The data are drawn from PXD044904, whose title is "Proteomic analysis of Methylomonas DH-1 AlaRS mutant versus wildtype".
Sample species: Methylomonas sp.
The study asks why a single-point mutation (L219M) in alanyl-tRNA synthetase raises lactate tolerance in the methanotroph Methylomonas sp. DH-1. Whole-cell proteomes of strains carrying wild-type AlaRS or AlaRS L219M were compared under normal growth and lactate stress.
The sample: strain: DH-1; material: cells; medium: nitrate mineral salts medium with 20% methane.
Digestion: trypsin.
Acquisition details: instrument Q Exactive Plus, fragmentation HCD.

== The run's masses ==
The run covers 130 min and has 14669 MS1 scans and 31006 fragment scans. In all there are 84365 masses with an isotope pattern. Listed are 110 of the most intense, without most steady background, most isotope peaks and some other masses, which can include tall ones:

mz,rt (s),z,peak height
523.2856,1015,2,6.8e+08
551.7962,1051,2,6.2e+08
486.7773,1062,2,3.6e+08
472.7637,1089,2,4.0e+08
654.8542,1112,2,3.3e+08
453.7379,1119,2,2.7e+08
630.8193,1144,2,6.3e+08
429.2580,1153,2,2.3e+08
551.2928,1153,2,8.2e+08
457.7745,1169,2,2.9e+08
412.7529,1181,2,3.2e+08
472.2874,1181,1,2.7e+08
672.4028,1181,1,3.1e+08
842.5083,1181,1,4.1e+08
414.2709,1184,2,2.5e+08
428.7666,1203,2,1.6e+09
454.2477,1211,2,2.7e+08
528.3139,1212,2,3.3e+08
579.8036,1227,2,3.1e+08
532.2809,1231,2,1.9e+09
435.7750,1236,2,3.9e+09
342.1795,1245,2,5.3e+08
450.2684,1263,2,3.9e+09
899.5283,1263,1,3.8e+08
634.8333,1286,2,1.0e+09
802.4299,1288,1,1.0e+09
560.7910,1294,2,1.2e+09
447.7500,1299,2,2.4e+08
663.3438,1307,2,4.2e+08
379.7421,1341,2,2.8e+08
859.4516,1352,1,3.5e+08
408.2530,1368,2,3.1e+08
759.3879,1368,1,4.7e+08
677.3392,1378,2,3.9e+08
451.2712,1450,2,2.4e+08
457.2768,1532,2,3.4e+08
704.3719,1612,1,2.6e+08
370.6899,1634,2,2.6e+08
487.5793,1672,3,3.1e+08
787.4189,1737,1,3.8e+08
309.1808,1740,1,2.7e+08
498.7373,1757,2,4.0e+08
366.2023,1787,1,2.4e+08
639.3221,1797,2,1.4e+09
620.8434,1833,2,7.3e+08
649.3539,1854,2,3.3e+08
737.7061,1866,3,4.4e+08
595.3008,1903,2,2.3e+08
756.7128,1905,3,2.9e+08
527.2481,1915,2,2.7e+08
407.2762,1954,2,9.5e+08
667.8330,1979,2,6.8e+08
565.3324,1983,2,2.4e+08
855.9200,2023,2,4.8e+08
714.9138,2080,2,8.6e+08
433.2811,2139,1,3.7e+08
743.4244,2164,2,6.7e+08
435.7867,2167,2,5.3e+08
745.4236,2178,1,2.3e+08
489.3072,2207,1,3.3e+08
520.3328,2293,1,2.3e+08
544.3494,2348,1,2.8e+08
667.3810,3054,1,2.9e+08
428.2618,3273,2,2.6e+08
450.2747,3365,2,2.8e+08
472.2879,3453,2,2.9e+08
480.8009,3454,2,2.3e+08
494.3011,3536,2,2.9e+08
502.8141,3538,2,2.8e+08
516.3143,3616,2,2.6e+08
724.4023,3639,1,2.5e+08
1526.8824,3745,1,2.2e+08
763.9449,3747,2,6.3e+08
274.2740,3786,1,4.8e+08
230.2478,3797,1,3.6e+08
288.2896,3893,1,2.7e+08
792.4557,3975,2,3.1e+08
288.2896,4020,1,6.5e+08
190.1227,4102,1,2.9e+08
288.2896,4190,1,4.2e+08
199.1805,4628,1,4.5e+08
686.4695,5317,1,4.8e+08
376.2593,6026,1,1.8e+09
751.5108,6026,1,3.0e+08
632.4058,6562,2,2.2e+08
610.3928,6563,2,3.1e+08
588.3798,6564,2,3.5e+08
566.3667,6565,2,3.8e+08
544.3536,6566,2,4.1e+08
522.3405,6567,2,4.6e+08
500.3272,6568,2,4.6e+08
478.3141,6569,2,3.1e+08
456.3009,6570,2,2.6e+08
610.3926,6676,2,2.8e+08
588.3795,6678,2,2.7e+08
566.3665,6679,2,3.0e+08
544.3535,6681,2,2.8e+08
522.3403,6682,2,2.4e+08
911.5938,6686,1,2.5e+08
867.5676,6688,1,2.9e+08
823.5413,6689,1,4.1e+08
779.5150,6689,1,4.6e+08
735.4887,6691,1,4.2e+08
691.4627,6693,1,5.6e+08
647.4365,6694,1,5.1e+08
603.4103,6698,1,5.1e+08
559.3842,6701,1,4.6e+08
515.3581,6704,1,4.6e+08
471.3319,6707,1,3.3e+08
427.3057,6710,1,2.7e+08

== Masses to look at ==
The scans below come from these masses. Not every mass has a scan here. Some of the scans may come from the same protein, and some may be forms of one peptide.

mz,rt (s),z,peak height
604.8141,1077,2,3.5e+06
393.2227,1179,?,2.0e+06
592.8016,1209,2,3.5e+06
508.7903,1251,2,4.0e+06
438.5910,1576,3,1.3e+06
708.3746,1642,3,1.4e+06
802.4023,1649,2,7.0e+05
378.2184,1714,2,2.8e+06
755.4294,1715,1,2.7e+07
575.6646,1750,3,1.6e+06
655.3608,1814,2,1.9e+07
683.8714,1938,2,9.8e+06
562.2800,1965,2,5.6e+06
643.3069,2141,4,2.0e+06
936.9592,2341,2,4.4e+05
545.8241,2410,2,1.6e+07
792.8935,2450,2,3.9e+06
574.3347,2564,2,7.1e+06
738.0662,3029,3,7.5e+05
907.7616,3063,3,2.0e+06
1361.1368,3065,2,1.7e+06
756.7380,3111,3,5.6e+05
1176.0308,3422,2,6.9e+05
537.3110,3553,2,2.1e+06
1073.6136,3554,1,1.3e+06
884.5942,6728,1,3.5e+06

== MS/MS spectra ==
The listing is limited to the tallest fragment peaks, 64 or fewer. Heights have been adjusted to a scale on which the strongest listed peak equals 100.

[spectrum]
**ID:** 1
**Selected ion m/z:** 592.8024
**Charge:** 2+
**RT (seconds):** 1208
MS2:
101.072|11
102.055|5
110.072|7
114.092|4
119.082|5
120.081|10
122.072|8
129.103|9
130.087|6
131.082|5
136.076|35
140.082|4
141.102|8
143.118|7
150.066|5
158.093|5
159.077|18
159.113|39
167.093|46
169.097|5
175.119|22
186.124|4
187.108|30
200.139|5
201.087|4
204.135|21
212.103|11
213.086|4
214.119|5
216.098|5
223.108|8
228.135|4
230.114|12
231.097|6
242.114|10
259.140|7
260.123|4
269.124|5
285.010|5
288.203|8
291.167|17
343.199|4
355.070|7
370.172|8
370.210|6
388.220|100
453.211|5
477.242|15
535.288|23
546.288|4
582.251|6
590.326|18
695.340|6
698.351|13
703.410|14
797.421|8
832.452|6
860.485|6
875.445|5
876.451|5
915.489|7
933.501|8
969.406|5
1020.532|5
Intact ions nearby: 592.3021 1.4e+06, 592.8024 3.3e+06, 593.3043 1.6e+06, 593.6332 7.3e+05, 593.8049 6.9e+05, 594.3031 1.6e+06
Best candidate: YSTELLSSQR via the M+1 peak
Estimated confidence: 0.99
Alternatives: none in contention
From: non-specific protein-tyrosine kinase (A1356_20920, A0A291ILT5, Methylomonas koyamae)
Identified fragments: 101.072 [imm. Q]; 102.055 [imm. E]; 136.076 [imm. Y]; 158.093 [y1-17]; 175.119 [y1]; 223.108 [a2]; 477.242 [y4]; 590.326 [y5]; 703.410 [y6]; 832.452 [y7]; 915.489 [y8-18]; 933.501 [y8]; 1020.532 [y9]

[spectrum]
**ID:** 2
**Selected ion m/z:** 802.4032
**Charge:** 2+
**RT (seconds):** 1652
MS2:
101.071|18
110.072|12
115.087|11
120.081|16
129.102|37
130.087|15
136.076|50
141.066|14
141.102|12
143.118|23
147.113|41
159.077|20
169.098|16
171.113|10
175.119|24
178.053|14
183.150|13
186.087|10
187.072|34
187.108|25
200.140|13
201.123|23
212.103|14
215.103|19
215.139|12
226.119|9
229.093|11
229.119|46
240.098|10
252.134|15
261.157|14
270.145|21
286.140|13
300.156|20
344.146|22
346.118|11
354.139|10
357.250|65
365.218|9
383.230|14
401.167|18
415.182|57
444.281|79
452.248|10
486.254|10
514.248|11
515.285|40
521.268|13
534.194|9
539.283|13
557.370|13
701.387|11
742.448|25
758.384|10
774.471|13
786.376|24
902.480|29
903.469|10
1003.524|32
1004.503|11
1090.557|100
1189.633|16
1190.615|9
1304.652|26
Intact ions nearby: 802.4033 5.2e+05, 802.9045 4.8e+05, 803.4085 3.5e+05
Best candidate: ADIDVSTC[Carbamidomethyl]GQISPLK
Estimated confidence: 0.99
Alternatives: none in contention
From: S-adenosylmethionine decarboxylase proenzyme (speD, A0A177MAQ6, Methylomonas methanica)
Identified fragments: 101.071 [imm. Q]; 129.102 [y1-18]; 130.087 [y1-17]; 147.113 [y1]; 159.077 [a2]; 169.098 [int. VS-18]; 186.087 [int. GQ]; 187.072 [b2]; 187.108 [int. VS]; 201.123 [int. IS]; 215.103 [int. DV]; 229.119 [int. DI]; 300.156 [b3]; 344.146 [int. DID]; 346.118 [int. C[Carbamidomethyl]GQ]; 357.250 [y3]; 415.182 [b4]; 444.281 [y4]; 486.254 [a5]; 514.248 [b5]; 557.370 [y5]; 742.448 [y7]; 902.480 [y8]; 1003.524 [y9]; 1090.557 [y10]; 1189.633 [y11]; 1304.652 [y12]

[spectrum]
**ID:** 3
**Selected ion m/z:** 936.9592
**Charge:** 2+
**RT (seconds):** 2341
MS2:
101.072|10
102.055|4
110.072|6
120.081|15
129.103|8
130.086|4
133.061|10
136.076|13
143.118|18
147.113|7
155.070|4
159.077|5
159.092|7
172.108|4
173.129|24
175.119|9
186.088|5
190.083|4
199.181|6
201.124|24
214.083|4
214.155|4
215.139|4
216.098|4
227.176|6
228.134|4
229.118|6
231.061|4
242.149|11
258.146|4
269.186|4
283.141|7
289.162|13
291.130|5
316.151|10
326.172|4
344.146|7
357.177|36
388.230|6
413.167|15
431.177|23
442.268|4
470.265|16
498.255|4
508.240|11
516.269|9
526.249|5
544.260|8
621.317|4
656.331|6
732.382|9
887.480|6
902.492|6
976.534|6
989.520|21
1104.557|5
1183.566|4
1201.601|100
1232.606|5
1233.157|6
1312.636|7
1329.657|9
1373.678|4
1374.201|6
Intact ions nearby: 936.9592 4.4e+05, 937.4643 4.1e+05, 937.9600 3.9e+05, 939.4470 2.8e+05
Best candidate: SVEDLQPDSGIC[Carbamidomethyl]ALVGGR
Estimated confidence: 0.99
Alternatives: none in contention
From: Nitrite reductase small subunit (A1356_00390, A0A291IIY2, Methylomonas koyamae)
Identified fragments: 101.072 [imm. Q]; 102.055 [imm. E]; 175.119 [y1]; 201.124 [int. VE-28]; 214.155 [int. LQ-28]; 229.118 [int. VE]; 242.149 [int. LQ]; 258.146 [int. SGI]; 289.162 [y3]; 316.151 [b3]; 344.146 [int. VED]; 357.177 [int. DLQ]; 388.230 [y4]; 413.167 [b4-18]; 431.177 [b4]; 516.269 [a5]; 526.249 [b5-18]; 544.260 [b5]; 656.331 [y13-18^2]; 732.382 [y7]; 902.492 [y9]; 989.520 [y10]; 1104.557 [y11]; 1201.601 [y12]; 1312.636 [y13-17]; 1329.657 [y13]

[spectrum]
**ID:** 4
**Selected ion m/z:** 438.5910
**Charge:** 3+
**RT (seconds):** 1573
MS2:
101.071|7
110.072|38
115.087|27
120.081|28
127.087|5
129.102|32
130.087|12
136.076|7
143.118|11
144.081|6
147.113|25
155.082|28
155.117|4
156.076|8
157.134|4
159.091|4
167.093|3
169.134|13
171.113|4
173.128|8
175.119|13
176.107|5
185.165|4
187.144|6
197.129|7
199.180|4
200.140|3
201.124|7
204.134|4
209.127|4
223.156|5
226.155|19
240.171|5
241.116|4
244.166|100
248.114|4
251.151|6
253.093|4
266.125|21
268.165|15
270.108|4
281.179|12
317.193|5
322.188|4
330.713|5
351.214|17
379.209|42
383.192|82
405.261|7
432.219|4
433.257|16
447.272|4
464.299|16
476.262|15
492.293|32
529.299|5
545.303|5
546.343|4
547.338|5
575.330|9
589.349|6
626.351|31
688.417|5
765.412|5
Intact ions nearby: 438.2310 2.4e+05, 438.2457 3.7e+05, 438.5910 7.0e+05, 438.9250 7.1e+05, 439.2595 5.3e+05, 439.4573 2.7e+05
Best candidate: IGAHIPVPGIDPK
Estimated confidence: 0.99
Alternatives: none in contention
From: Protein translocase subunit SecY (secY, A0AA91DAG8, Methylomonas koyamae)
Identified fragments: 110.072 [imm. H]; 129.102 [y1-18]; 130.087 [y1-17]; 143.118 [a2]; 147.113 [y1]; 171.113 [b2]; 226.155 [y2-18]; 244.166 [y2]; 266.125 [int. GAH]; 268.165 [int. PGI]; 322.188 [int. AHI]; 351.214 [a4]; 379.209 [b4]; 383.192 [int. PGID]; 447.272 [int. HIPV]; 464.299 [a5]; 492.293 [b5]; 529.299 [y5]; 575.330 [b12-18^2]; 589.349 [b6]; 626.351 [y6]; 688.417 [b7]

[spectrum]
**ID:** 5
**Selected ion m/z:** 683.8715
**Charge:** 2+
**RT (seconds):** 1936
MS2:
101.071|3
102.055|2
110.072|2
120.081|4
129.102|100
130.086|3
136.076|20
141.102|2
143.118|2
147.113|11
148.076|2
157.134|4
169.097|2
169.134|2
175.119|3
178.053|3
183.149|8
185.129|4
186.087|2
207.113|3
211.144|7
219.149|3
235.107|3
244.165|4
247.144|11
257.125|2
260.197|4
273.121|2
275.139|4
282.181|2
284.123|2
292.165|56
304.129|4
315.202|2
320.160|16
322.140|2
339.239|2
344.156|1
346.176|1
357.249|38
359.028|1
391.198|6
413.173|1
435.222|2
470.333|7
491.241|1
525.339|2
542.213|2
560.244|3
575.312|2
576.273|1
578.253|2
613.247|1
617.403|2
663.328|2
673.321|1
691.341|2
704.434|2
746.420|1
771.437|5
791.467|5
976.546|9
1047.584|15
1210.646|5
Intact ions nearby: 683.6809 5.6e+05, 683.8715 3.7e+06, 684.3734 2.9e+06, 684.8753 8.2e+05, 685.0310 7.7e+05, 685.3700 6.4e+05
Best candidate: [Carbamidomethyl]-VYAGQSSFLPLK
Estimated confidence: 0.90
Alternatives: none in contention
From: Protein translocase subunit SecY (secY, A0AA91DAG8, Methylomonas koyamae)
Identified fragments: 101.071 [imm. Q]; 120.081 [imm. F]; 129.102 [a1]; 130.086 [y1-17]; 136.076 [imm. Y]; 147.113 [y1]; 183.149 [int. LP-28]; 186.087 [int. GQ]; 207.113 [int. YA-28]; 211.144 [int. LP]; 235.107 [int. YA]; 257.125 [int. AGQ]; 260.197 [y2]; 273.121 [int. GQS]; 292.165 [a2]; 304.129 [int. SSF-18]; 320.160 [b2]; 322.140 [int. SSF]; 339.239 [y3-18]; 344.156 [int. AGQS]; 357.249 [y3]; 391.198 [b3]; 435.222 [int. SSFL]; 470.333 [y4]; 576.273 [b5]; 617.403 [y5]; 704.434 [y6]; 791.467 [y7]; 976.546 [y9]; 1047.584 [y10]; 1210.646 [y11]

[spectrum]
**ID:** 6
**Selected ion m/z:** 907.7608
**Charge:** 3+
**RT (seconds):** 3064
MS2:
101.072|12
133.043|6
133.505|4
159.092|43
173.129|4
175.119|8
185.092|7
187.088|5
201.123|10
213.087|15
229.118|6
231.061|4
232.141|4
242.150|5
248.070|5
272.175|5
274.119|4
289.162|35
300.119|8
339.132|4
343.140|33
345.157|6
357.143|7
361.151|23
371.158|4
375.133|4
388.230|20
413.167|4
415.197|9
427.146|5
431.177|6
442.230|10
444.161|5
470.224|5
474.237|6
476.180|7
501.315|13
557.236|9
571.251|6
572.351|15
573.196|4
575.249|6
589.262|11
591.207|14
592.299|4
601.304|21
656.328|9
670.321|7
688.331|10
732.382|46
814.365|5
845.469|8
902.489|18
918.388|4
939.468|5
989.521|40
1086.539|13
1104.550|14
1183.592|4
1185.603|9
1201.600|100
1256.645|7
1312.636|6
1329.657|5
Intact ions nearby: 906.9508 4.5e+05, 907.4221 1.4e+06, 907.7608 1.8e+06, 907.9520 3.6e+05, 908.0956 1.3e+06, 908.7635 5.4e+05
Best candidate: SSWIDVC[Carbamidomethyl]SVEDLQPDSGIC[Carbamidomethyl]ALVGGR via the M+1 peak
Estimated confidence: 0.60
Alternatives: SSWIDVC[Carbamidomethyl]SIDDLQPDSGIC[Carbamidomethyl]ALVGGR via the M+1 peak (confidence 0.35)
Another sequence also explains some of the peaks.
From: Nitrite reductase small subunit (A1356_00390, A0A291IIY2, Methylomonas koyamae), if the peptide is right
Identified fragments (best match): 101.072 [imm. Q]; 133.043 [imm. C(cam)]; 159.092 [imm. W]; 175.119 [y1]; 185.092 [int. PD-28]; 201.123 [int. ID-28]; 213.087 [int. PD]; 229.118 [int. ID]; 232.141 [y2]; 242.150 [int. LQ]; 248.070 [int. C[Carbamidomethyl]S]; 274.119 [int. SW]; 289.162 [y3]; 300.119 [int. PDS]; 343.140 [b3-18]; 345.157 [int. IC[Carbamidomethyl]A]; 357.143 [int. PDSG]; 361.151 [b3]; 375.133 [int. DVC[Carbamidomethyl]]; 388.230 [y4]; 415.197 [int. WID]; 431.177 [int. SVED]; 470.224 [int. PDSGI]; 474.237 [b4]; 476.180 [int. C[Carbamidomethyl]SVE]; 501.315 [y5]; 571.251 [b5-18]; 572.351 [y6]; 589.262 [b5]; 592.299 [y12-18^2]; 601.304 [y12^2]; 656.328 [y13-18^2]; 670.321 [b6-18]; 688.331 [b6]; 732.382 [y7]; 845.469 [y8]; 902.489 [y9]; 989.521 [y10]; 1086.539 [y11-18]; 1104.550 [y11]; 1183.592 [y12-18]; 1201.600 [y12]; 1312.636 [y13-17]; 1329.657 [y13]

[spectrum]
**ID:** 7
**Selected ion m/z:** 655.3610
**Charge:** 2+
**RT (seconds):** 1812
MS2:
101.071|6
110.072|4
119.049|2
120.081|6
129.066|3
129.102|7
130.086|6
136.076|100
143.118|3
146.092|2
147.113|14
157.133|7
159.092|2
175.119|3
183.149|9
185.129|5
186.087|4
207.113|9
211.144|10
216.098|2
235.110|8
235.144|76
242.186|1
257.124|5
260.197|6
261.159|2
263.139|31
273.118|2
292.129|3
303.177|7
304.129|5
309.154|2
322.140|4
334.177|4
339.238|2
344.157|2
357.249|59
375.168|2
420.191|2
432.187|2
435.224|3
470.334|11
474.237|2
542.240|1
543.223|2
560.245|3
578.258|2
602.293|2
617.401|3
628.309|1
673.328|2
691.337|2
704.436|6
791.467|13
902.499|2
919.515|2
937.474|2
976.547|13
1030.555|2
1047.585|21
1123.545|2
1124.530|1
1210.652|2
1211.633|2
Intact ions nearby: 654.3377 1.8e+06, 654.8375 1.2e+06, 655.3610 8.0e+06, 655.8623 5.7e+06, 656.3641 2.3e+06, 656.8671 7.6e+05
Compared with scan 5, the neutral mass is about 57.02 Da lighter. Recurring here: that scan's y3, y4, y5, y6, y7, y9, y10 and y11. Shifted by that mass: scan 5's b2 to 263.139, b3 to 334.177.
Best candidate: VYAGQSSFLPLK
Estimated confidence: 0.99
Alternatives: none in contention
From: Protein translocase subunit SecY (secY, A0AA91DAG8, Methylomonas koyamae)
Identified fragments: 101.071 [imm. Q]; 120.081 [imm. F]; 129.066 [int. AG]; 129.102 [y1-18]; 130.086 [y1-17]; 136.076 [imm. Y]; 147.113 [y1]; 183.149 [int. LP-28]; 186.087 [int. GQ]; 207.113 [int. YA-28]; 211.144 [int. LP]; 216.098 [int. QS]; 235.110 [int. YA]; 235.144 [a2]; 242.186 [y2-18]; 257.124 [int. AGQ]; 260.197 [y2]; 261.159 [int. FL]; 263.139 [b2]; 273.118 [int. GQS]; 292.129 [int. YAG]; 304.129 [int. SSF-18]; 322.140 [int. SSF]; 334.177 [b3]; 339.238 [y3-18]; 344.157 [int. AGQS]; 357.249 [y3]; 420.191 [int. YAGQ]; 435.224 [int. SSFL]; 470.334 [y4]; 617.401 [y5]; 704.436 [y6]; 791.467 [y7]; 902.499 [y8-17]; 976.547 [y9]; 1030.555 [y10-17]; 1047.585 [y10]; 1210.652 [y11]

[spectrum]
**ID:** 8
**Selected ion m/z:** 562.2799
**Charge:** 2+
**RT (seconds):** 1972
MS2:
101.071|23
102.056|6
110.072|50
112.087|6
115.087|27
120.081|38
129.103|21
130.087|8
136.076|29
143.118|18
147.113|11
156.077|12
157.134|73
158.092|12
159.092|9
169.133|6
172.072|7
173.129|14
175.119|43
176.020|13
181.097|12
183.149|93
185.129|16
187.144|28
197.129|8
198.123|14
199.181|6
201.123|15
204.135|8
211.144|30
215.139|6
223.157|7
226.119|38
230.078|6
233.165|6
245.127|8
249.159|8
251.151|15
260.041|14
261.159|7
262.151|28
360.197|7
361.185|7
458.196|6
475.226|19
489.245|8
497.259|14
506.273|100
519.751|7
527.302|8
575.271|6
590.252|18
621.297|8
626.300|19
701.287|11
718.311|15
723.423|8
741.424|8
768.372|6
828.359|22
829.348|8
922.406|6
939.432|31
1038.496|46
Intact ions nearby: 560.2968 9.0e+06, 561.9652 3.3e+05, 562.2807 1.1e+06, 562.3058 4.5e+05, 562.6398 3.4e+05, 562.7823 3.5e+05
Best candidate: AIGNFDPFSR
Estimated confidence: 0.99
Alternatives: none in contention
From: Nitrite reductase small subunit (A1356_00390, A0A291IIY2, Methylomonas koyamae)
Identified fragments: 112.087 [imm. R-17]; 120.081 [imm. F]; 157.134 [a2]; 158.092 [y1-17]; 175.119 [y1]; 185.129 [b2]; 245.127 [y2-17]; 262.151 [y2]; 489.245 [y4-17]; 506.273 [y4]; 621.297 [y5]; 768.372 [y6]; 922.406 [y8-17]; 939.432 [y8]

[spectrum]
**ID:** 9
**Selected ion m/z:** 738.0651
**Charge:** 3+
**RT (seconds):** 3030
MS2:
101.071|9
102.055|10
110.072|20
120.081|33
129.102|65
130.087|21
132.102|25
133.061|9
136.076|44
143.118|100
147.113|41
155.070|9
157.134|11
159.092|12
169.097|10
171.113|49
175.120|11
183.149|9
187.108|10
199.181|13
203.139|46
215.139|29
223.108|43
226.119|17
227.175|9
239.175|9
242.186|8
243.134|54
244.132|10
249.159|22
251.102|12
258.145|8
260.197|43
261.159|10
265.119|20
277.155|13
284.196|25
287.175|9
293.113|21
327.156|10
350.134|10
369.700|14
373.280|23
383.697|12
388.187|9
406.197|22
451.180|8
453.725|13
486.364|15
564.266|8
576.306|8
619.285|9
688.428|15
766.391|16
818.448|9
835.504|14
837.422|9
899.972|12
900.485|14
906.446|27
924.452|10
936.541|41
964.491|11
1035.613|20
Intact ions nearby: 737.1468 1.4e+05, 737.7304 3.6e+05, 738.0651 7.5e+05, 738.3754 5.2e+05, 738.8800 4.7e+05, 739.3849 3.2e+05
Best candidate: GLIEYLEDDKVTFSDILLK via the M+1 peak
Estimated confidence: 0.99
Alternatives: none in contention
From: non-specific protein-tyrosine kinase (A1356_20920, A0A291ILT5, Methylomonas koyamae)
Identified fragments: 102.055 [imm. E]; 120.081 [imm. F]; 129.102 [y1-18]; 130.087 [y1-17]; 136.076 [imm. Y]; 143.118 [a2]; 147.113 [y1]; 171.113 [b2]; 199.181 [int. LI-28]; 215.139 [int. IE-28]; 227.175 [int. LI]; 242.186 [y2-18]; 243.134 [int. IE]; 249.159 [int. YL-28]; 260.197 [y2]; 265.119 [int. EY-28]; 277.155 [int. YL]; 284.196 [b3]; 293.113 [int. EY]; 350.134 [int. FSD]; 373.280 [y3]; 388.187 [int. IEY-18]; 406.197 [int. IEY]; 451.180 [int. TFSD]; 486.364 [y4]; 576.306 [b5]; 688.428 [y6]; 818.448 [y14^2]; 835.504 [y7]; 899.972 [y15^2]; 936.541 [y8]; 964.491 [y16^2]; 1035.613 [y9]

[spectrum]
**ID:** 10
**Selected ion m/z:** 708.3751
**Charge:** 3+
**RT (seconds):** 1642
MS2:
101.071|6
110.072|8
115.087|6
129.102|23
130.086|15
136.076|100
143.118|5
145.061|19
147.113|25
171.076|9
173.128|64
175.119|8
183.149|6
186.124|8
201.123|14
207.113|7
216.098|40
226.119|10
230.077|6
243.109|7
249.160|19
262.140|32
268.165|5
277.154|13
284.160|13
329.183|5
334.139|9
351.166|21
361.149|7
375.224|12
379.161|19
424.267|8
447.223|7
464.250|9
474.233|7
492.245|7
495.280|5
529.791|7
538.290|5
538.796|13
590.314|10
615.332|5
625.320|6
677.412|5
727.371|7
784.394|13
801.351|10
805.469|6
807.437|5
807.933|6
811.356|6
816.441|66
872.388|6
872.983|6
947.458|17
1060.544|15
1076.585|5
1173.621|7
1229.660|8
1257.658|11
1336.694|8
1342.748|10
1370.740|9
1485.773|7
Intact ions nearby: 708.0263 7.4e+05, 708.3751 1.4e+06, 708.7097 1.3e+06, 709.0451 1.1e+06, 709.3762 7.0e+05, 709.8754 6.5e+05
Best candidate: SGAYLPGIRPGVQTTSYIDK
Estimated confidence: 0.90
Alternatives: none in contention
From: Protein translocase subunit SecY (secY, A0AA91DAG8, Methylomonas koyamae)
Identified fragments: 101.071 [imm. Q]; 129.102 [y1-18]; 130.086 [y1-17]; 136.076 [imm. Y]; 145.061 [b2]; 147.113 [y1]; 216.098 [b3]; 249.160 [int. YL-28]; 262.140 [y2]; 268.165 [int. LPG]; 277.154 [int. YL]; 329.183 [int. VQT]; 351.166 [a4]; 361.149 [b4-18]; 375.224 [y3]; 379.161 [b4]; 424.267 [int. PGIR]; 464.250 [a5]; 474.233 [b5-18]; 492.245 [b5]; 538.290 [y4]; 625.320 [y5]; 807.437 [y15-18^2]; 807.933 [y15-17^2]; 816.441 [y15^2]; 872.983 [y16^2]
Looks chimeric with: SLDNNQIYIIYGHGGETVK (3+), giving 201.123 [b2]; 590.314 [y6]; 727.371 [y7]; 784.394 [y8]; 947.458 [y9]; 1060.544 [y10]; 1173.621 [y11]; 1336.694 [y12]

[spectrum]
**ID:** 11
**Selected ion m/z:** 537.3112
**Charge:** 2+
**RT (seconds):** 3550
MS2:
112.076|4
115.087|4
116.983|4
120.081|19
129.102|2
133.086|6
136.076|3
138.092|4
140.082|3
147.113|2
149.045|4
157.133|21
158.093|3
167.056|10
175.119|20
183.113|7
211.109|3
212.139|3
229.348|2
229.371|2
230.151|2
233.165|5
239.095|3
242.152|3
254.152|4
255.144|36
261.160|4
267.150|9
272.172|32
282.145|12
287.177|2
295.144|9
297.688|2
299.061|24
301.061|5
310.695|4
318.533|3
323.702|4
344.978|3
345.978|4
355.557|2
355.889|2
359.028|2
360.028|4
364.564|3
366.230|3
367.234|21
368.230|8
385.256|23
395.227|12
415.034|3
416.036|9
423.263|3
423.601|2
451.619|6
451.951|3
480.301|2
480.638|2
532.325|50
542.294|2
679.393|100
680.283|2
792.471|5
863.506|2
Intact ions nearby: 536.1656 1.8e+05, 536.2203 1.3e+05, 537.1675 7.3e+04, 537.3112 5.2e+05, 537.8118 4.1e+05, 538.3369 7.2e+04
Best candidate: [Gln->pyro-Glu]-QVAIFFLPR
Estimated confidence: 0.95
Alternatives: none in contention
From: Nitrite reductase small subunit (A1356_00390, A0A291IIY2, Methylomonas koyamae)
Identified fragments: 120.081 [imm. F]; 158.093 [y1-17]; 175.119 [y1]; 183.113 [a2]; 211.109 [b2]; 233.165 [int. IF-28]; 254.152 [a3]; 255.144 [y2-17]; 261.160 [int. IF]; 267.150 [int. FF-28]; 272.172 [y2]; 282.145 [b3]; 295.144 [int. FF]; 367.234 [a4]; 368.230 [y3-17]; 385.256 [y3]; 395.227 [b4]; 532.325 [y4]; 542.294 [b5]; 679.393 [y5]; 792.471 [y6]; 863.506 [y7]

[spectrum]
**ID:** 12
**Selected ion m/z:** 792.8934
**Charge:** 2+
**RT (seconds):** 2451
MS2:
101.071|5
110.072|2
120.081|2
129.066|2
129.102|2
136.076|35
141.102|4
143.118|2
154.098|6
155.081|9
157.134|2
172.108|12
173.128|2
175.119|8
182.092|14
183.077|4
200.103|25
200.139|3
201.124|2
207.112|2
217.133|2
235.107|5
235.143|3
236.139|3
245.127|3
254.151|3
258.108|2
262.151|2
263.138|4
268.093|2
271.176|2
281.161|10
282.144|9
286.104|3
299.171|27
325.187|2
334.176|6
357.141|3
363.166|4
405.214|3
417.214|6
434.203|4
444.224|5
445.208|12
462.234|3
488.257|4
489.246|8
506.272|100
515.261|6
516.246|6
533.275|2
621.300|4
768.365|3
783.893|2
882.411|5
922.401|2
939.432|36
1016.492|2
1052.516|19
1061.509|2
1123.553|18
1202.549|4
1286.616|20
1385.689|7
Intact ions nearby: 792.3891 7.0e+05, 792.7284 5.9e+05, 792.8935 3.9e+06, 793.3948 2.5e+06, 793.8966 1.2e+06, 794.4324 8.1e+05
Compared with scan 8, this peptide measures about 461.23 Da heavier. Recurring here: that scan's y1, y2, y4, y5, y6 and y8.
Best candidate: QAVYAIGNFDPFSR
Estimated confidence: 0.99
Alternatives: none in contention
From: Nitrite reductase small subunit (A1356_00390, A0A291IIY2, Methylomonas koyamae)
Identified fragments: 101.071 [a1]; 120.081 [imm. F]; 136.076 [imm. Y]; 172.108 [a2]; 175.119 [y1]; 182.092 [b2-18]; 183.077 [b2-17]; 200.103 [b2]; 207.112 [int. YA-28]; 235.107 [int. YA]; 235.143 [int. VY-28]; 245.127 [y2-17]; 262.151 [y2]; 263.138 [int. VY]; 271.176 [a3]; 281.161 [b3-18]; 282.144 [b3-17]; 299.171 [b3]; 334.176 [int. AVY]; 405.214 [int. AVYA]; 444.224 [b4-18]; 445.208 [b4-17]; 462.234 [b4]; 488.257 [y4-18]; 489.246 [y4-17]; 506.272 [y4]; 515.261 [b5-18]; 516.246 [b5-17]; 533.275 [b5]; 621.300 [y5]; 768.365 [y6]; 783.893 [p-18^2]; 882.411 [y7]; 922.401 [y8-17]; 939.432 [y8]; 1052.516 [y9]; 1061.509 [b10-18]; 1123.553 [y10]; 1286.616 [y11]; 1385.689 [y12]

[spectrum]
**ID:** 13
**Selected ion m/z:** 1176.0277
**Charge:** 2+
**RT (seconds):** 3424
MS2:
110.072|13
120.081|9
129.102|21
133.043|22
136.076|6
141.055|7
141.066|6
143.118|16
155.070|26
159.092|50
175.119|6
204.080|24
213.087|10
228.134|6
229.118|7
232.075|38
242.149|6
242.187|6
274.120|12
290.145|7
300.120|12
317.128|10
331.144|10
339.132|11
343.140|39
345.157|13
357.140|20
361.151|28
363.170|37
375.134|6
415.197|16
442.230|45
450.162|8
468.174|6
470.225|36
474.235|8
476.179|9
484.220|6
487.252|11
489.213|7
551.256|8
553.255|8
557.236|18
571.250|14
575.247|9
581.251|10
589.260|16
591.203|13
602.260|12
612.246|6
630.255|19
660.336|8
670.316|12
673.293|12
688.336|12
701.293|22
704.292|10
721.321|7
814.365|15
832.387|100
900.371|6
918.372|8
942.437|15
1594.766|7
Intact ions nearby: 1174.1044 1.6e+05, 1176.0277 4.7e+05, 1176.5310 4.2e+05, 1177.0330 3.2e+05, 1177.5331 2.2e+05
Best candidate: SSWIDVC[Carbamidomethyl]SVEDLQPDSGIC[Carbamidomethyl]AL
Estimated confidence: 0.90
Alternatives: none in contention
From: Nitrite reductase small subunit (A1356_00390, A0A291IIY2, Methylomonas koyamae)
Identified fragments: 133.043 [imm. C(cam)]; 159.092 [imm. W]; 300.120 [int. PDS]; 331.144 [int. GIC[Carbamidomethyl]]; 343.140 [b3-18]; 357.140 [int. PDSG]; 361.151 [b3]; 363.170 [y3]; 375.134 [int. DVC[Carbamidomethyl]]; 415.197 [int. WID]; 470.225 [int. PDSGI]; 474.235 [b4]; 476.179 [int. C[Carbamidomethyl]SVE]; 571.250 [b5-18]; 589.260 [b5]; 630.255 [int. PDSGIC[Carbamidomethyl]]; 660.336 [a6]; 670.316 [b6-18]; 688.336 [b6]; 832.387 [y8]; 942.437 [y9-18]

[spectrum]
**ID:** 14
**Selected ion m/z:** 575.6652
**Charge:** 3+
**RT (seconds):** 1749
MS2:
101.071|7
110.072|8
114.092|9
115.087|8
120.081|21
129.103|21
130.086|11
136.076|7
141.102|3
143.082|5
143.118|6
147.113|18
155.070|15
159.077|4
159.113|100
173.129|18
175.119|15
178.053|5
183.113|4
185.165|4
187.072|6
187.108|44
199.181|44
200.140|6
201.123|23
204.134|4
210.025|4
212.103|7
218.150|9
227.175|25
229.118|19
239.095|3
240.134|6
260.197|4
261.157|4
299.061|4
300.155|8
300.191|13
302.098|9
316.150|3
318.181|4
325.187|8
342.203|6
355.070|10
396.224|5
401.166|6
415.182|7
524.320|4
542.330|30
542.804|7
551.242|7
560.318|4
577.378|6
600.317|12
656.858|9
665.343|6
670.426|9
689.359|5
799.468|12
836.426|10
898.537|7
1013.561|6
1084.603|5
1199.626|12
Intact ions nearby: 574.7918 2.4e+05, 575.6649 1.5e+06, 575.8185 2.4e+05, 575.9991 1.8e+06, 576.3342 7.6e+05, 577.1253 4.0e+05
Best candidate: SVLLIDADVEKPNIAK
Estimated confidence: 0.99
Alternatives: none in contention
From: non-specific protein-tyrosine kinase (A1356_20920, A0A291ILT5, Methylomonas koyamae)
Identified fragments: 129.103 [y1-18]; 130.086 [y1-17]; 147.113 [y1]; 159.077 [int. DA-28]; 159.113 [a2]; 187.072 [int. DA]; 187.108 [b2]; 199.181 [int. LL-28]; 200.140 [y2-18]; 201.123 [y2-17]; 212.103 [int. PN]; 218.150 [y2]; 227.175 [int. LL]; 229.118 [int. ID]; 300.155 [int. IDA]; 300.191 [b3]; 302.098 [int. DAD]; 325.187 [int. PNI]; 342.203 [int. LID]; 396.224 [int. PNIA]; 401.166 [int. DADV]; 415.182 [int. IDAD]; 542.330 [y5]; 542.804 [y10^2]; 600.317 [y11^2]; 656.858 [y12^2]; 670.426 [y6]; 799.468 [y7]; 898.537 [y8]; 1013.561 [y9]; 1084.603 [y10]; 1199.626 [y11]

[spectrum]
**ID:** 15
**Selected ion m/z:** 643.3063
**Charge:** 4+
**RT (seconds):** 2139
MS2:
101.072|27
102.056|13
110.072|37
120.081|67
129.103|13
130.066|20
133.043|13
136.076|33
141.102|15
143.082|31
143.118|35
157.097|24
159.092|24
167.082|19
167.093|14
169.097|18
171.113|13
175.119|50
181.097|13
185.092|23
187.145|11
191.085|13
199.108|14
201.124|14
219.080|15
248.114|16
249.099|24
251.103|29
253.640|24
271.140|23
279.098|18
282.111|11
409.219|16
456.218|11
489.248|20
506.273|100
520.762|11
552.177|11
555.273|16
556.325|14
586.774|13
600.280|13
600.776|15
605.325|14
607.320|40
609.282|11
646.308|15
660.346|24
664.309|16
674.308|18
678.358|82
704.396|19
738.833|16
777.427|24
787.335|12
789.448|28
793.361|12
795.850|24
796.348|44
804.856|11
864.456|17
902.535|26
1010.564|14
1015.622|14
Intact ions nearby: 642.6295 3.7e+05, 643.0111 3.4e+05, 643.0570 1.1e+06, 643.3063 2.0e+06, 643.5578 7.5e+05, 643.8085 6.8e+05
Best candidate: QHFHLHTGVC[Carbamidomethyl]FEDPSVATPAYR via the M+1 peak
Estimated confidence: 0.90
Alternatives: none in contention
From: Nitrite reductase small subunit (A1356_00390, A0A291IIY2, Methylomonas koyamae)
Identified fragments: 101.072 [a1]; 102.056 [imm. E]; 110.072 [imm. H]; 120.081 [imm. F]; 129.103 [int. GV-28]; 133.043 [imm. C(cam)]; 136.076 [imm. Y]; 141.102 [int. PA-28]; 143.118 [int. VA-28]; 157.097 [int. GV]; 167.082 [int. PS-18]; 169.097 [int. PA]; 171.113 [int. VA]; 175.119 [y1]; 181.097 [int. TP-18]; 185.092 [int. PS]; 199.108 [int. TP]; 248.114 [b2-18]; 249.099 [b2-17]; 253.640 [y4^2]; 409.219 [y3]; 489.248 [y4-17]; 506.273 [y4]; 520.762 [b9-17^2]; 552.177 [int. C[Carbamidomethyl]FED]; 600.280 [b10-18^2]; 600.776 [b10-17^2]; 607.320 [y5]; 609.282 [b10^2]; 646.308 [b5-17]; 660.346 [y6-18]; 674.308 [b11-17^2]; 678.358 [y6]; 738.833 [b12-17^2]; 777.427 [y7]; 795.850 [b13-18^2]; 796.348 [b13-17^2]; 804.856 [b13^2]; 864.456 [y8]

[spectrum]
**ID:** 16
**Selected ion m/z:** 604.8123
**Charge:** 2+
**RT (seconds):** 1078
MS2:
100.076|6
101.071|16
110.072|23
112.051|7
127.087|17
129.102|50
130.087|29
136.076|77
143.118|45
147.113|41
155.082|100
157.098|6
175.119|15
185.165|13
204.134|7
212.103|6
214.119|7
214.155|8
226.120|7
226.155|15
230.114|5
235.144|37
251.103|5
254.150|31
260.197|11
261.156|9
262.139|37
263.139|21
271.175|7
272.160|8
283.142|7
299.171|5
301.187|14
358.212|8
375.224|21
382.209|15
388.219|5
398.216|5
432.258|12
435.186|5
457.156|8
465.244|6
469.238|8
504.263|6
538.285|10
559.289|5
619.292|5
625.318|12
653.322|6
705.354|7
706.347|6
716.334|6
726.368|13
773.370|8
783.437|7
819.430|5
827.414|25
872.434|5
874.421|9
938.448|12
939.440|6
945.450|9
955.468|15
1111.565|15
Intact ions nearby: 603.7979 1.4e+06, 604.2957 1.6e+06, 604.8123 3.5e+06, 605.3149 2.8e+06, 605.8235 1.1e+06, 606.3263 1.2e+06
Compared with scan 10, this peptide measures about 914.49 Da lighter. The peaks in common include scan 10's y1, y2, y3, y4 and y5.
Best candidate: PGVQTTSYIDK
Estimated confidence: 0.99
Alternatives: none in contention
From: Protein translocase subunit SecY (secY, A0AA91DAG8, Methylomonas koyamae)
Identified fragments: 101.071 [imm. Q]; 127.087 [a2]; 129.102 [y1-18]; 130.087 [y1-17]; 136.076 [imm. Y]; 147.113 [y1]; 155.082 [b2]; 157.098 [int. GV]; 212.103 [int. QT-18]; 226.155 [a3]; 230.114 [int. QT]; 251.103 [int. SY]; 254.150 [b3]; 262.139 [y2]; 375.224 [y3]; 382.209 [b4]; 465.244 [b5-18]; 469.238 [y8-18^2]; 538.285 [y4]; 625.318 [y5]; 653.322 [b7-18]; 726.368 [y6]; 827.414 [y7]; 938.448 [y8-17]; 955.468 [y8]; 1111.565 [y10]

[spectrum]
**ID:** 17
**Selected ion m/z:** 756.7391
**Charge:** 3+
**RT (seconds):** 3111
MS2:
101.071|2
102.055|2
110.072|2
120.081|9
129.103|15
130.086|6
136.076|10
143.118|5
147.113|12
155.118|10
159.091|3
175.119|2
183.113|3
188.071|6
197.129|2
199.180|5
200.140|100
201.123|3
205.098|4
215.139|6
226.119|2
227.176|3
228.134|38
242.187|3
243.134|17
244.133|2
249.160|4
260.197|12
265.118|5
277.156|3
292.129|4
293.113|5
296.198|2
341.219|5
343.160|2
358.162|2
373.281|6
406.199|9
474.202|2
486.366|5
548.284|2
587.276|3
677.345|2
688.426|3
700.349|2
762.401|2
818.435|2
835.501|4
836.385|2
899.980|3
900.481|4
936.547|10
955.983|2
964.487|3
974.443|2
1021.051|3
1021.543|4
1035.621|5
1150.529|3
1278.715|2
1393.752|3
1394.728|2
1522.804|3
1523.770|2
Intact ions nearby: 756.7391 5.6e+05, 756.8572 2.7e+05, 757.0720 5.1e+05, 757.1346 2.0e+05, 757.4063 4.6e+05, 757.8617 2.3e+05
Best candidate: [Carbamidomethyl]-GLIEYLEDDKVTFSDILLK
Estimated confidence: 0.70
Alternatives: other (confidence 0.30)
From: non-specific protein-tyrosine kinase (A1356_20920, A0A291ILT5, Methylomonas koyamae), if the peptide is right
Identified fragments: 102.055 [imm. E]; 120.081 [imm. F]; 129.103 [y1-18]; 130.086 [y1-17]; 136.076 [imm. Y]; 147.113 [y1]; 183.113 [int. VT-18]; 199.180 [int. LI-28]; 200.140 [a2]; 201.123 [int. VT]; 215.139 [int. IE-28]; 227.176 [int. LI]; 228.134 [b2]; 242.187 [y2-18]; 243.134 [int. IE]; 249.160 [int. YL-28]; 260.197 [y2]; 265.118 [int. EY-28]; 277.156 [int. YL]; 293.113 [int. EY]; 341.219 [b3]; 358.162 [int. LED]; 373.281 [y3]; 406.199 [int. IEY]; 486.366 [y4]; 688.426 [y6]; 835.501 [y7]; 899.980 [y15^2]; 900.481 [y15^2 13C]; 936.547 [y8]; 955.983 [y16-17^2]; 1021.051 [y17^2]; 1035.621 [y9]; 1393.752 [y12]; 1522.804 [y13]

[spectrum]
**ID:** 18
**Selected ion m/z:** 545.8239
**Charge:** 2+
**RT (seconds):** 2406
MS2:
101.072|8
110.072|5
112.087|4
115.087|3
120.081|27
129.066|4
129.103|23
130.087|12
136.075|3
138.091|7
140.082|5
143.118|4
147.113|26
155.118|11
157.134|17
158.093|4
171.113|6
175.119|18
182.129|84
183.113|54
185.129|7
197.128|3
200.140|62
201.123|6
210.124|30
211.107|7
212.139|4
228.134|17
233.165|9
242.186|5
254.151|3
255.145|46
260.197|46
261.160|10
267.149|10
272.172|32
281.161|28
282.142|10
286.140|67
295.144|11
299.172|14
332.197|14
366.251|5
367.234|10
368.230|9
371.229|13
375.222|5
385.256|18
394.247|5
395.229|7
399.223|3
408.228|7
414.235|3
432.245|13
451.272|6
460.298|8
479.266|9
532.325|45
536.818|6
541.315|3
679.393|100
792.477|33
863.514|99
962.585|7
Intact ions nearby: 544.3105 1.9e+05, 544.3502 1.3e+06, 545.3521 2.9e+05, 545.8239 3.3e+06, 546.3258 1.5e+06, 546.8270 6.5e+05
Against scan 11, the neutral mass is about 17.03 Da heavier. Recurring here: scan 11's y1, y2, y3, y4, y5, y6 and y7. Shifted by that mass: scan 11's b2 to 228.134, b3 to 299.172.
Best candidate: QVAIFFLPR
Estimated confidence: 0.95
Alternatives: none in contention
From: Nitrite reductase small subunit (A1356_00390, A0A291IIY2, Methylomonas koyamae)
Identified fragments: 101.072 [a1]; 112.087 [imm. R-17]; 120.081 [imm. F]; 143.118 [int. VA-28]; 157.134 [int. AI-28]; 158.093 [y1-17]; 171.113 [int. VA]; 175.119 [y1]; 185.129 [int. AI]; 200.140 [a2]; 210.124 [b2-18]; 211.107 [b2-17]; 228.134 [b2]; 233.165 [int. IF-28]; 255.145 [y2-17]; 261.160 [int. IF]; 267.149 [int. FF-28]; 272.172 [y2]; 281.161 [b3-18]; 282.142 [b3-17]; 295.144 [int. FF]; 299.172 [b3]; 332.197 [int. AIF]; 368.230 [y3-17]; 385.256 [y3]; 394.247 [b4-18]; 395.229 [b4-17]; 408.228 [int. IFF]; 479.266 [int. AIFF]; 532.325 [y4]; 536.818 [p-18^2]; 541.315 [b5-18]; 679.393 [y5]; 792.477 [y6]; 863.514 [y7]; 962.585 [y8]

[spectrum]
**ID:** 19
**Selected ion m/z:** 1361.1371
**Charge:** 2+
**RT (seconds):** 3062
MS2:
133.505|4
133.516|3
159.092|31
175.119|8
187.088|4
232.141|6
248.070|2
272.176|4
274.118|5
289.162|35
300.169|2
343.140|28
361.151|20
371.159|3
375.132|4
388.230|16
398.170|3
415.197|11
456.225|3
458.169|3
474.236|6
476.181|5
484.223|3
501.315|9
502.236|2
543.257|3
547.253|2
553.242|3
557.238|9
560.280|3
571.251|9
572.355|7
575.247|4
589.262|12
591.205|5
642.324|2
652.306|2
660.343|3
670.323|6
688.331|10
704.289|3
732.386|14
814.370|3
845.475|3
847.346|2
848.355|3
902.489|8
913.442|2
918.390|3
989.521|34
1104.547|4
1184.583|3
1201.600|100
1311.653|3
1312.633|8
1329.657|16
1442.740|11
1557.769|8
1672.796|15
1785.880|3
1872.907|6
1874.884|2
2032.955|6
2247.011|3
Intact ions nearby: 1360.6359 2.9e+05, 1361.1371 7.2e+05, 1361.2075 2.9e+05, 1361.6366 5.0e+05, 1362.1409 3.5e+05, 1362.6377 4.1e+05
Best candidate: SSWIDVC[Carbamidomethyl]SIDDLQPDSGIC[Carbamidomethyl]ALVGGR via the M+1 peak
Estimated confidence: 0.85
Alternatives: other (confidence 0.15)
Identified fragments: 159.092 [imm. W]; 175.119 [y1]; 232.141 [y2]; 248.070 [int. C[Carbamidomethyl]S]; 272.176 [int. WI-28]; 274.118 [int. SW]; 289.162 [y3]; 300.169 [int. WI]; 343.140 [b3-18]; 361.151 [b3]; 375.132 [int. DVC[Carbamidomethyl]]; 388.230 [y4]; 415.197 [int. WID]; 456.225 [b4-18]; 474.236 [b4]; 476.181 [int. C[Carbamidomethyl]SID]; 501.315 [y5]; 571.251 [b5-18]; 572.355 [y6]; 589.262 [b5]; 670.323 [b6-18]; 688.331 [b6]; 732.386 [y7]; 848.355 [b7]; 902.489 [y9]; 989.521 [y10]; 1104.547 [y11]; 1184.583 [y12-17]; 1201.600 [y12]; 1311.653 [y13-18]; 1312.633 [y13-17]; 1329.657 [y13]; 1442.740 [y14]; 1557.769 [y15]; 1672.796 [y16]; 1785.880 [y17]; 1872.907 [y18]; 2032.955 [y19]

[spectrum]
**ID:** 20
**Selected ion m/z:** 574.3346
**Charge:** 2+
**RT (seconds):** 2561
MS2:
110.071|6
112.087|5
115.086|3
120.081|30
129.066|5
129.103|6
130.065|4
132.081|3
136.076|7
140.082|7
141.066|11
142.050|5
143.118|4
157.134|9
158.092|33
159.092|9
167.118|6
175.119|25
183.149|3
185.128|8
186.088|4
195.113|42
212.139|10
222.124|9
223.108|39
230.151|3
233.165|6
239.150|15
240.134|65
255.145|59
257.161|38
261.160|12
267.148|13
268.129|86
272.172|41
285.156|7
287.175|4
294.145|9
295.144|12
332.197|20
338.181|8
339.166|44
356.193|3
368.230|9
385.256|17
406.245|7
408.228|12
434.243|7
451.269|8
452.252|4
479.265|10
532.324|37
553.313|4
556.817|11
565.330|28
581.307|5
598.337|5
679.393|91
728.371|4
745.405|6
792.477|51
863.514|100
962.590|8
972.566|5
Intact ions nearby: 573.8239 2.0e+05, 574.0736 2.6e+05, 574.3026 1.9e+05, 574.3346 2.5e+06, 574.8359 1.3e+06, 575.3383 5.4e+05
Best candidate: not identified

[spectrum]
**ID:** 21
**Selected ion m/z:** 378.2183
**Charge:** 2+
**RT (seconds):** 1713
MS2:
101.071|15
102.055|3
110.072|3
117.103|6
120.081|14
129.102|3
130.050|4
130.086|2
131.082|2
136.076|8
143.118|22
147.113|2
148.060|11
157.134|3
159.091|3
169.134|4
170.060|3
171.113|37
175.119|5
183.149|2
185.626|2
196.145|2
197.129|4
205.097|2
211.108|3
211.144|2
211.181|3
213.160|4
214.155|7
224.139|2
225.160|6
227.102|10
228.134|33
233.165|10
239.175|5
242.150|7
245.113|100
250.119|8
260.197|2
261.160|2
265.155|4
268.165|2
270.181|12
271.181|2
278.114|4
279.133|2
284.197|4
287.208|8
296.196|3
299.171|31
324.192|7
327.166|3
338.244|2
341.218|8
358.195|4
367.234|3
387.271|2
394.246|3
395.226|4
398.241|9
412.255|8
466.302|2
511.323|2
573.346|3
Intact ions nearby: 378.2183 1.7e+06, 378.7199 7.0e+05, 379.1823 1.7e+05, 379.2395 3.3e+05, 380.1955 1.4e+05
Best candidate: VAVQLPE
Estimated confidence: 0.95
Alternatives: none in contention
From: Nitrite reductase small subunit (A1356_00390, A0A291IIY2, Methylomonas koyamae)
Identified fragments: 101.071 [imm. Q]; 102.055 [imm. E]; 130.050 [y1-18]; 143.118 [a2]; 148.060 [y1]; 171.113 [b2]; 183.149 [int. LP-28]; 211.144 [int. LP]; 214.155 [int. QL-28]; 227.102 [y2-18]; 228.134 [int. VQ]; 242.150 [int. QL]; 245.113 [y2]; 270.181 [b3]; 299.171 [int. AVQ]; 341.218 [int. VQL]; 358.195 [y3]; 398.241 [b4]; 412.255 [int. AVQL]; 511.323 [b5]

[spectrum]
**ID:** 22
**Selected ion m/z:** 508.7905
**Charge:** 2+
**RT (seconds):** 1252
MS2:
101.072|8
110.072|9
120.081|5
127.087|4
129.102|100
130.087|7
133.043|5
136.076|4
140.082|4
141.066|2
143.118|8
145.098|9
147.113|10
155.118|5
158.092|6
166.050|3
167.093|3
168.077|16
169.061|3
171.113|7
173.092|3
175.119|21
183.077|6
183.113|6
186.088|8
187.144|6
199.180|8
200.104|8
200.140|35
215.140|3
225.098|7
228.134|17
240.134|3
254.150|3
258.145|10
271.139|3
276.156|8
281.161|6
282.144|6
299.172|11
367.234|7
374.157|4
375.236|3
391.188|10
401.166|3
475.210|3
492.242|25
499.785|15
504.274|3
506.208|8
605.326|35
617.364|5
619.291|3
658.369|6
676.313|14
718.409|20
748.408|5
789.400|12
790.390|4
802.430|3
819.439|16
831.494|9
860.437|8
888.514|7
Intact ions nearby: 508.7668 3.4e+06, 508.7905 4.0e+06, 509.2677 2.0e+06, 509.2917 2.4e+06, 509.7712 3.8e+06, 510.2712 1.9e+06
Best candidate: QGLIITSER
Estimated confidence: 0.99
Alternatives: none in contention
From: non-specific protein-tyrosine kinase (A1356_20920, A0A291ILT5, Methylomonas koyamae)
Identified fragments: 101.072 [a1]; 158.092 [a2]; 168.077 [b2-18]; 169.061 [b2-17]; 175.119 [y1]; 186.088 [b2]; 281.161 [b3-18]; 282.144 [b3-17]; 299.172 [b3]; 475.210 [y4-17]; 492.242 [y4]; 499.785 [p-18^2]; 605.326 [y5]; 718.409 [y6]; 831.494 [y7]; 888.514 [y8]
Looks chimeric with: AQAMIESLR (2+), giving 200.104 [b2]; 271.139 [b3]; 375.236 [y3]; 617.364 [y5]; 748.408 [y6]; 819.439 [y7]

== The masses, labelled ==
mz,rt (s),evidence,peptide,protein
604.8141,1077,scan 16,PGVQTTSYIDK,secY
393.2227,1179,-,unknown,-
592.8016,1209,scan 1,YSTELLSSQR via the M+1 peak,non-specific protein-tyrosine kinase (A0A291ILT5)
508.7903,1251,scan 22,QGLIITSER,non-specific protein-tyrosine kinase (A0A291ILT5)
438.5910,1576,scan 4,IGAHIPVPGIDPK,secY
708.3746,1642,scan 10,SGAYLPGIRPGVQTTSYIDK,secY
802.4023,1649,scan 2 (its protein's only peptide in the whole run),ADIDVSTC[Carbamidomethyl]GQISPLK,speD (rests on one peptide)
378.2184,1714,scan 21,VAVQLPE,Nitrite reductase small subunit (A0A291IIY2)
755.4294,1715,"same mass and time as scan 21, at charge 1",VAVQLPE,Nitrite reductase small subunit (A0A291IIY2)
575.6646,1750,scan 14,SVLLIDADVEKPNIAK,non-specific protein-tyrosine kinase (A0A291ILT5)
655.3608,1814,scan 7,VYAGQSSFLPLK,secY
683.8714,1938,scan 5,[Carbamidomethyl]-VYAGQSSFLPLK,secY
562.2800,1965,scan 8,AIGNFDPFSR,Nitrite reductase small subunit (A0A291IIY2)
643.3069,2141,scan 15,QHFHLHTGVC[Carbamidomethyl]FEDPSVATPAYR via the M+1 peak,Nitrite reductase small subunit (A0A291IIY2)
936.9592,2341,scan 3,SVEDLQPDSGIC[Carbamidomethyl]ALVGGR,Nitrite reductase small subunit (A0A291IIY2)
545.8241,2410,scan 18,QVAIFFLPR,Nitrite reductase small subunit (A0A291IIY2)
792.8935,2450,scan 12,QAVYAIGNFDPFSR,Nitrite reductase small subunit (A0A291IIY2)
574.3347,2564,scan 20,unknown,-
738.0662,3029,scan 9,GLIEYLEDDKVTFSDILLK via the M+1 peak,non-specific protein-tyrosine kinase (A0A291ILT5)
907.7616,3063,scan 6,SSWIDVC[Carbamidomethyl]SVEDLQPDSGIC[Carbamidomethyl]ALVGGR via the M+1 peak (uncertain),"Nitrite reductase small subunit (A0A291IIY2), if the peptide is right"
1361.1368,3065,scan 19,SSWIDVC[Carbamidomethyl]SIDDLQPDSGIC[Carbamidomethyl]ALVGGR via the M+1 peak,-
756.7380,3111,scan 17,[Carbamidomethyl]-GLIEYLEDDKVTFSDILLK (uncertain),"non-specific protein-tyrosine kinase (A0A291ILT5), if the peptide is right"
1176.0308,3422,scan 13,SSWIDVC[Carbamidomethyl]SVEDLQPDSGIC[Carbamidomethyl]AL,Nitrite reductase small subunit (A0A291IIY2)
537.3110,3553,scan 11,[Gln->pyro-Glu]-QVAIFFLPR,Nitrite reductase small subunit (A0A291IIY2)
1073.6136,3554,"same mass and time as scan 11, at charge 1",[Gln->pyro-Glu]-QVAIFFLPR,Nitrite reductase small subunit (A0A291IIY2)
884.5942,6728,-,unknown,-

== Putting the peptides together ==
- Scans 1, 9, 14 and 22: 4 peptides of non-specific protein-tyrosine kinase (A1356_20920, A0A291ILT5, Methylomonas koyamae). These scans cover residues 14-22, 141-156, 165-183 and 200-209 of its 302 residues. Scan 17 may belong here too.
- Scans 3, 8, 11, 12, 13, 15, 18 and 21: 7 peptides of Nitrite reductase small subunit (A1356_00390, A0A291IIY2, Methylomonas koyamae). These scans cover residues 2-35, 37-50, 75-96 and 104-110 of its 110 residues. Scan 6 may belong here too.
- Scans 4, 5, 7, 10 and 16: 4 peptides of Protein translocase subunit SecY (secY, A0AA91DAG8, Methylomonas koyamae). These scans cover residues 27-39, 250-261 and 342-361 of its 434 residues.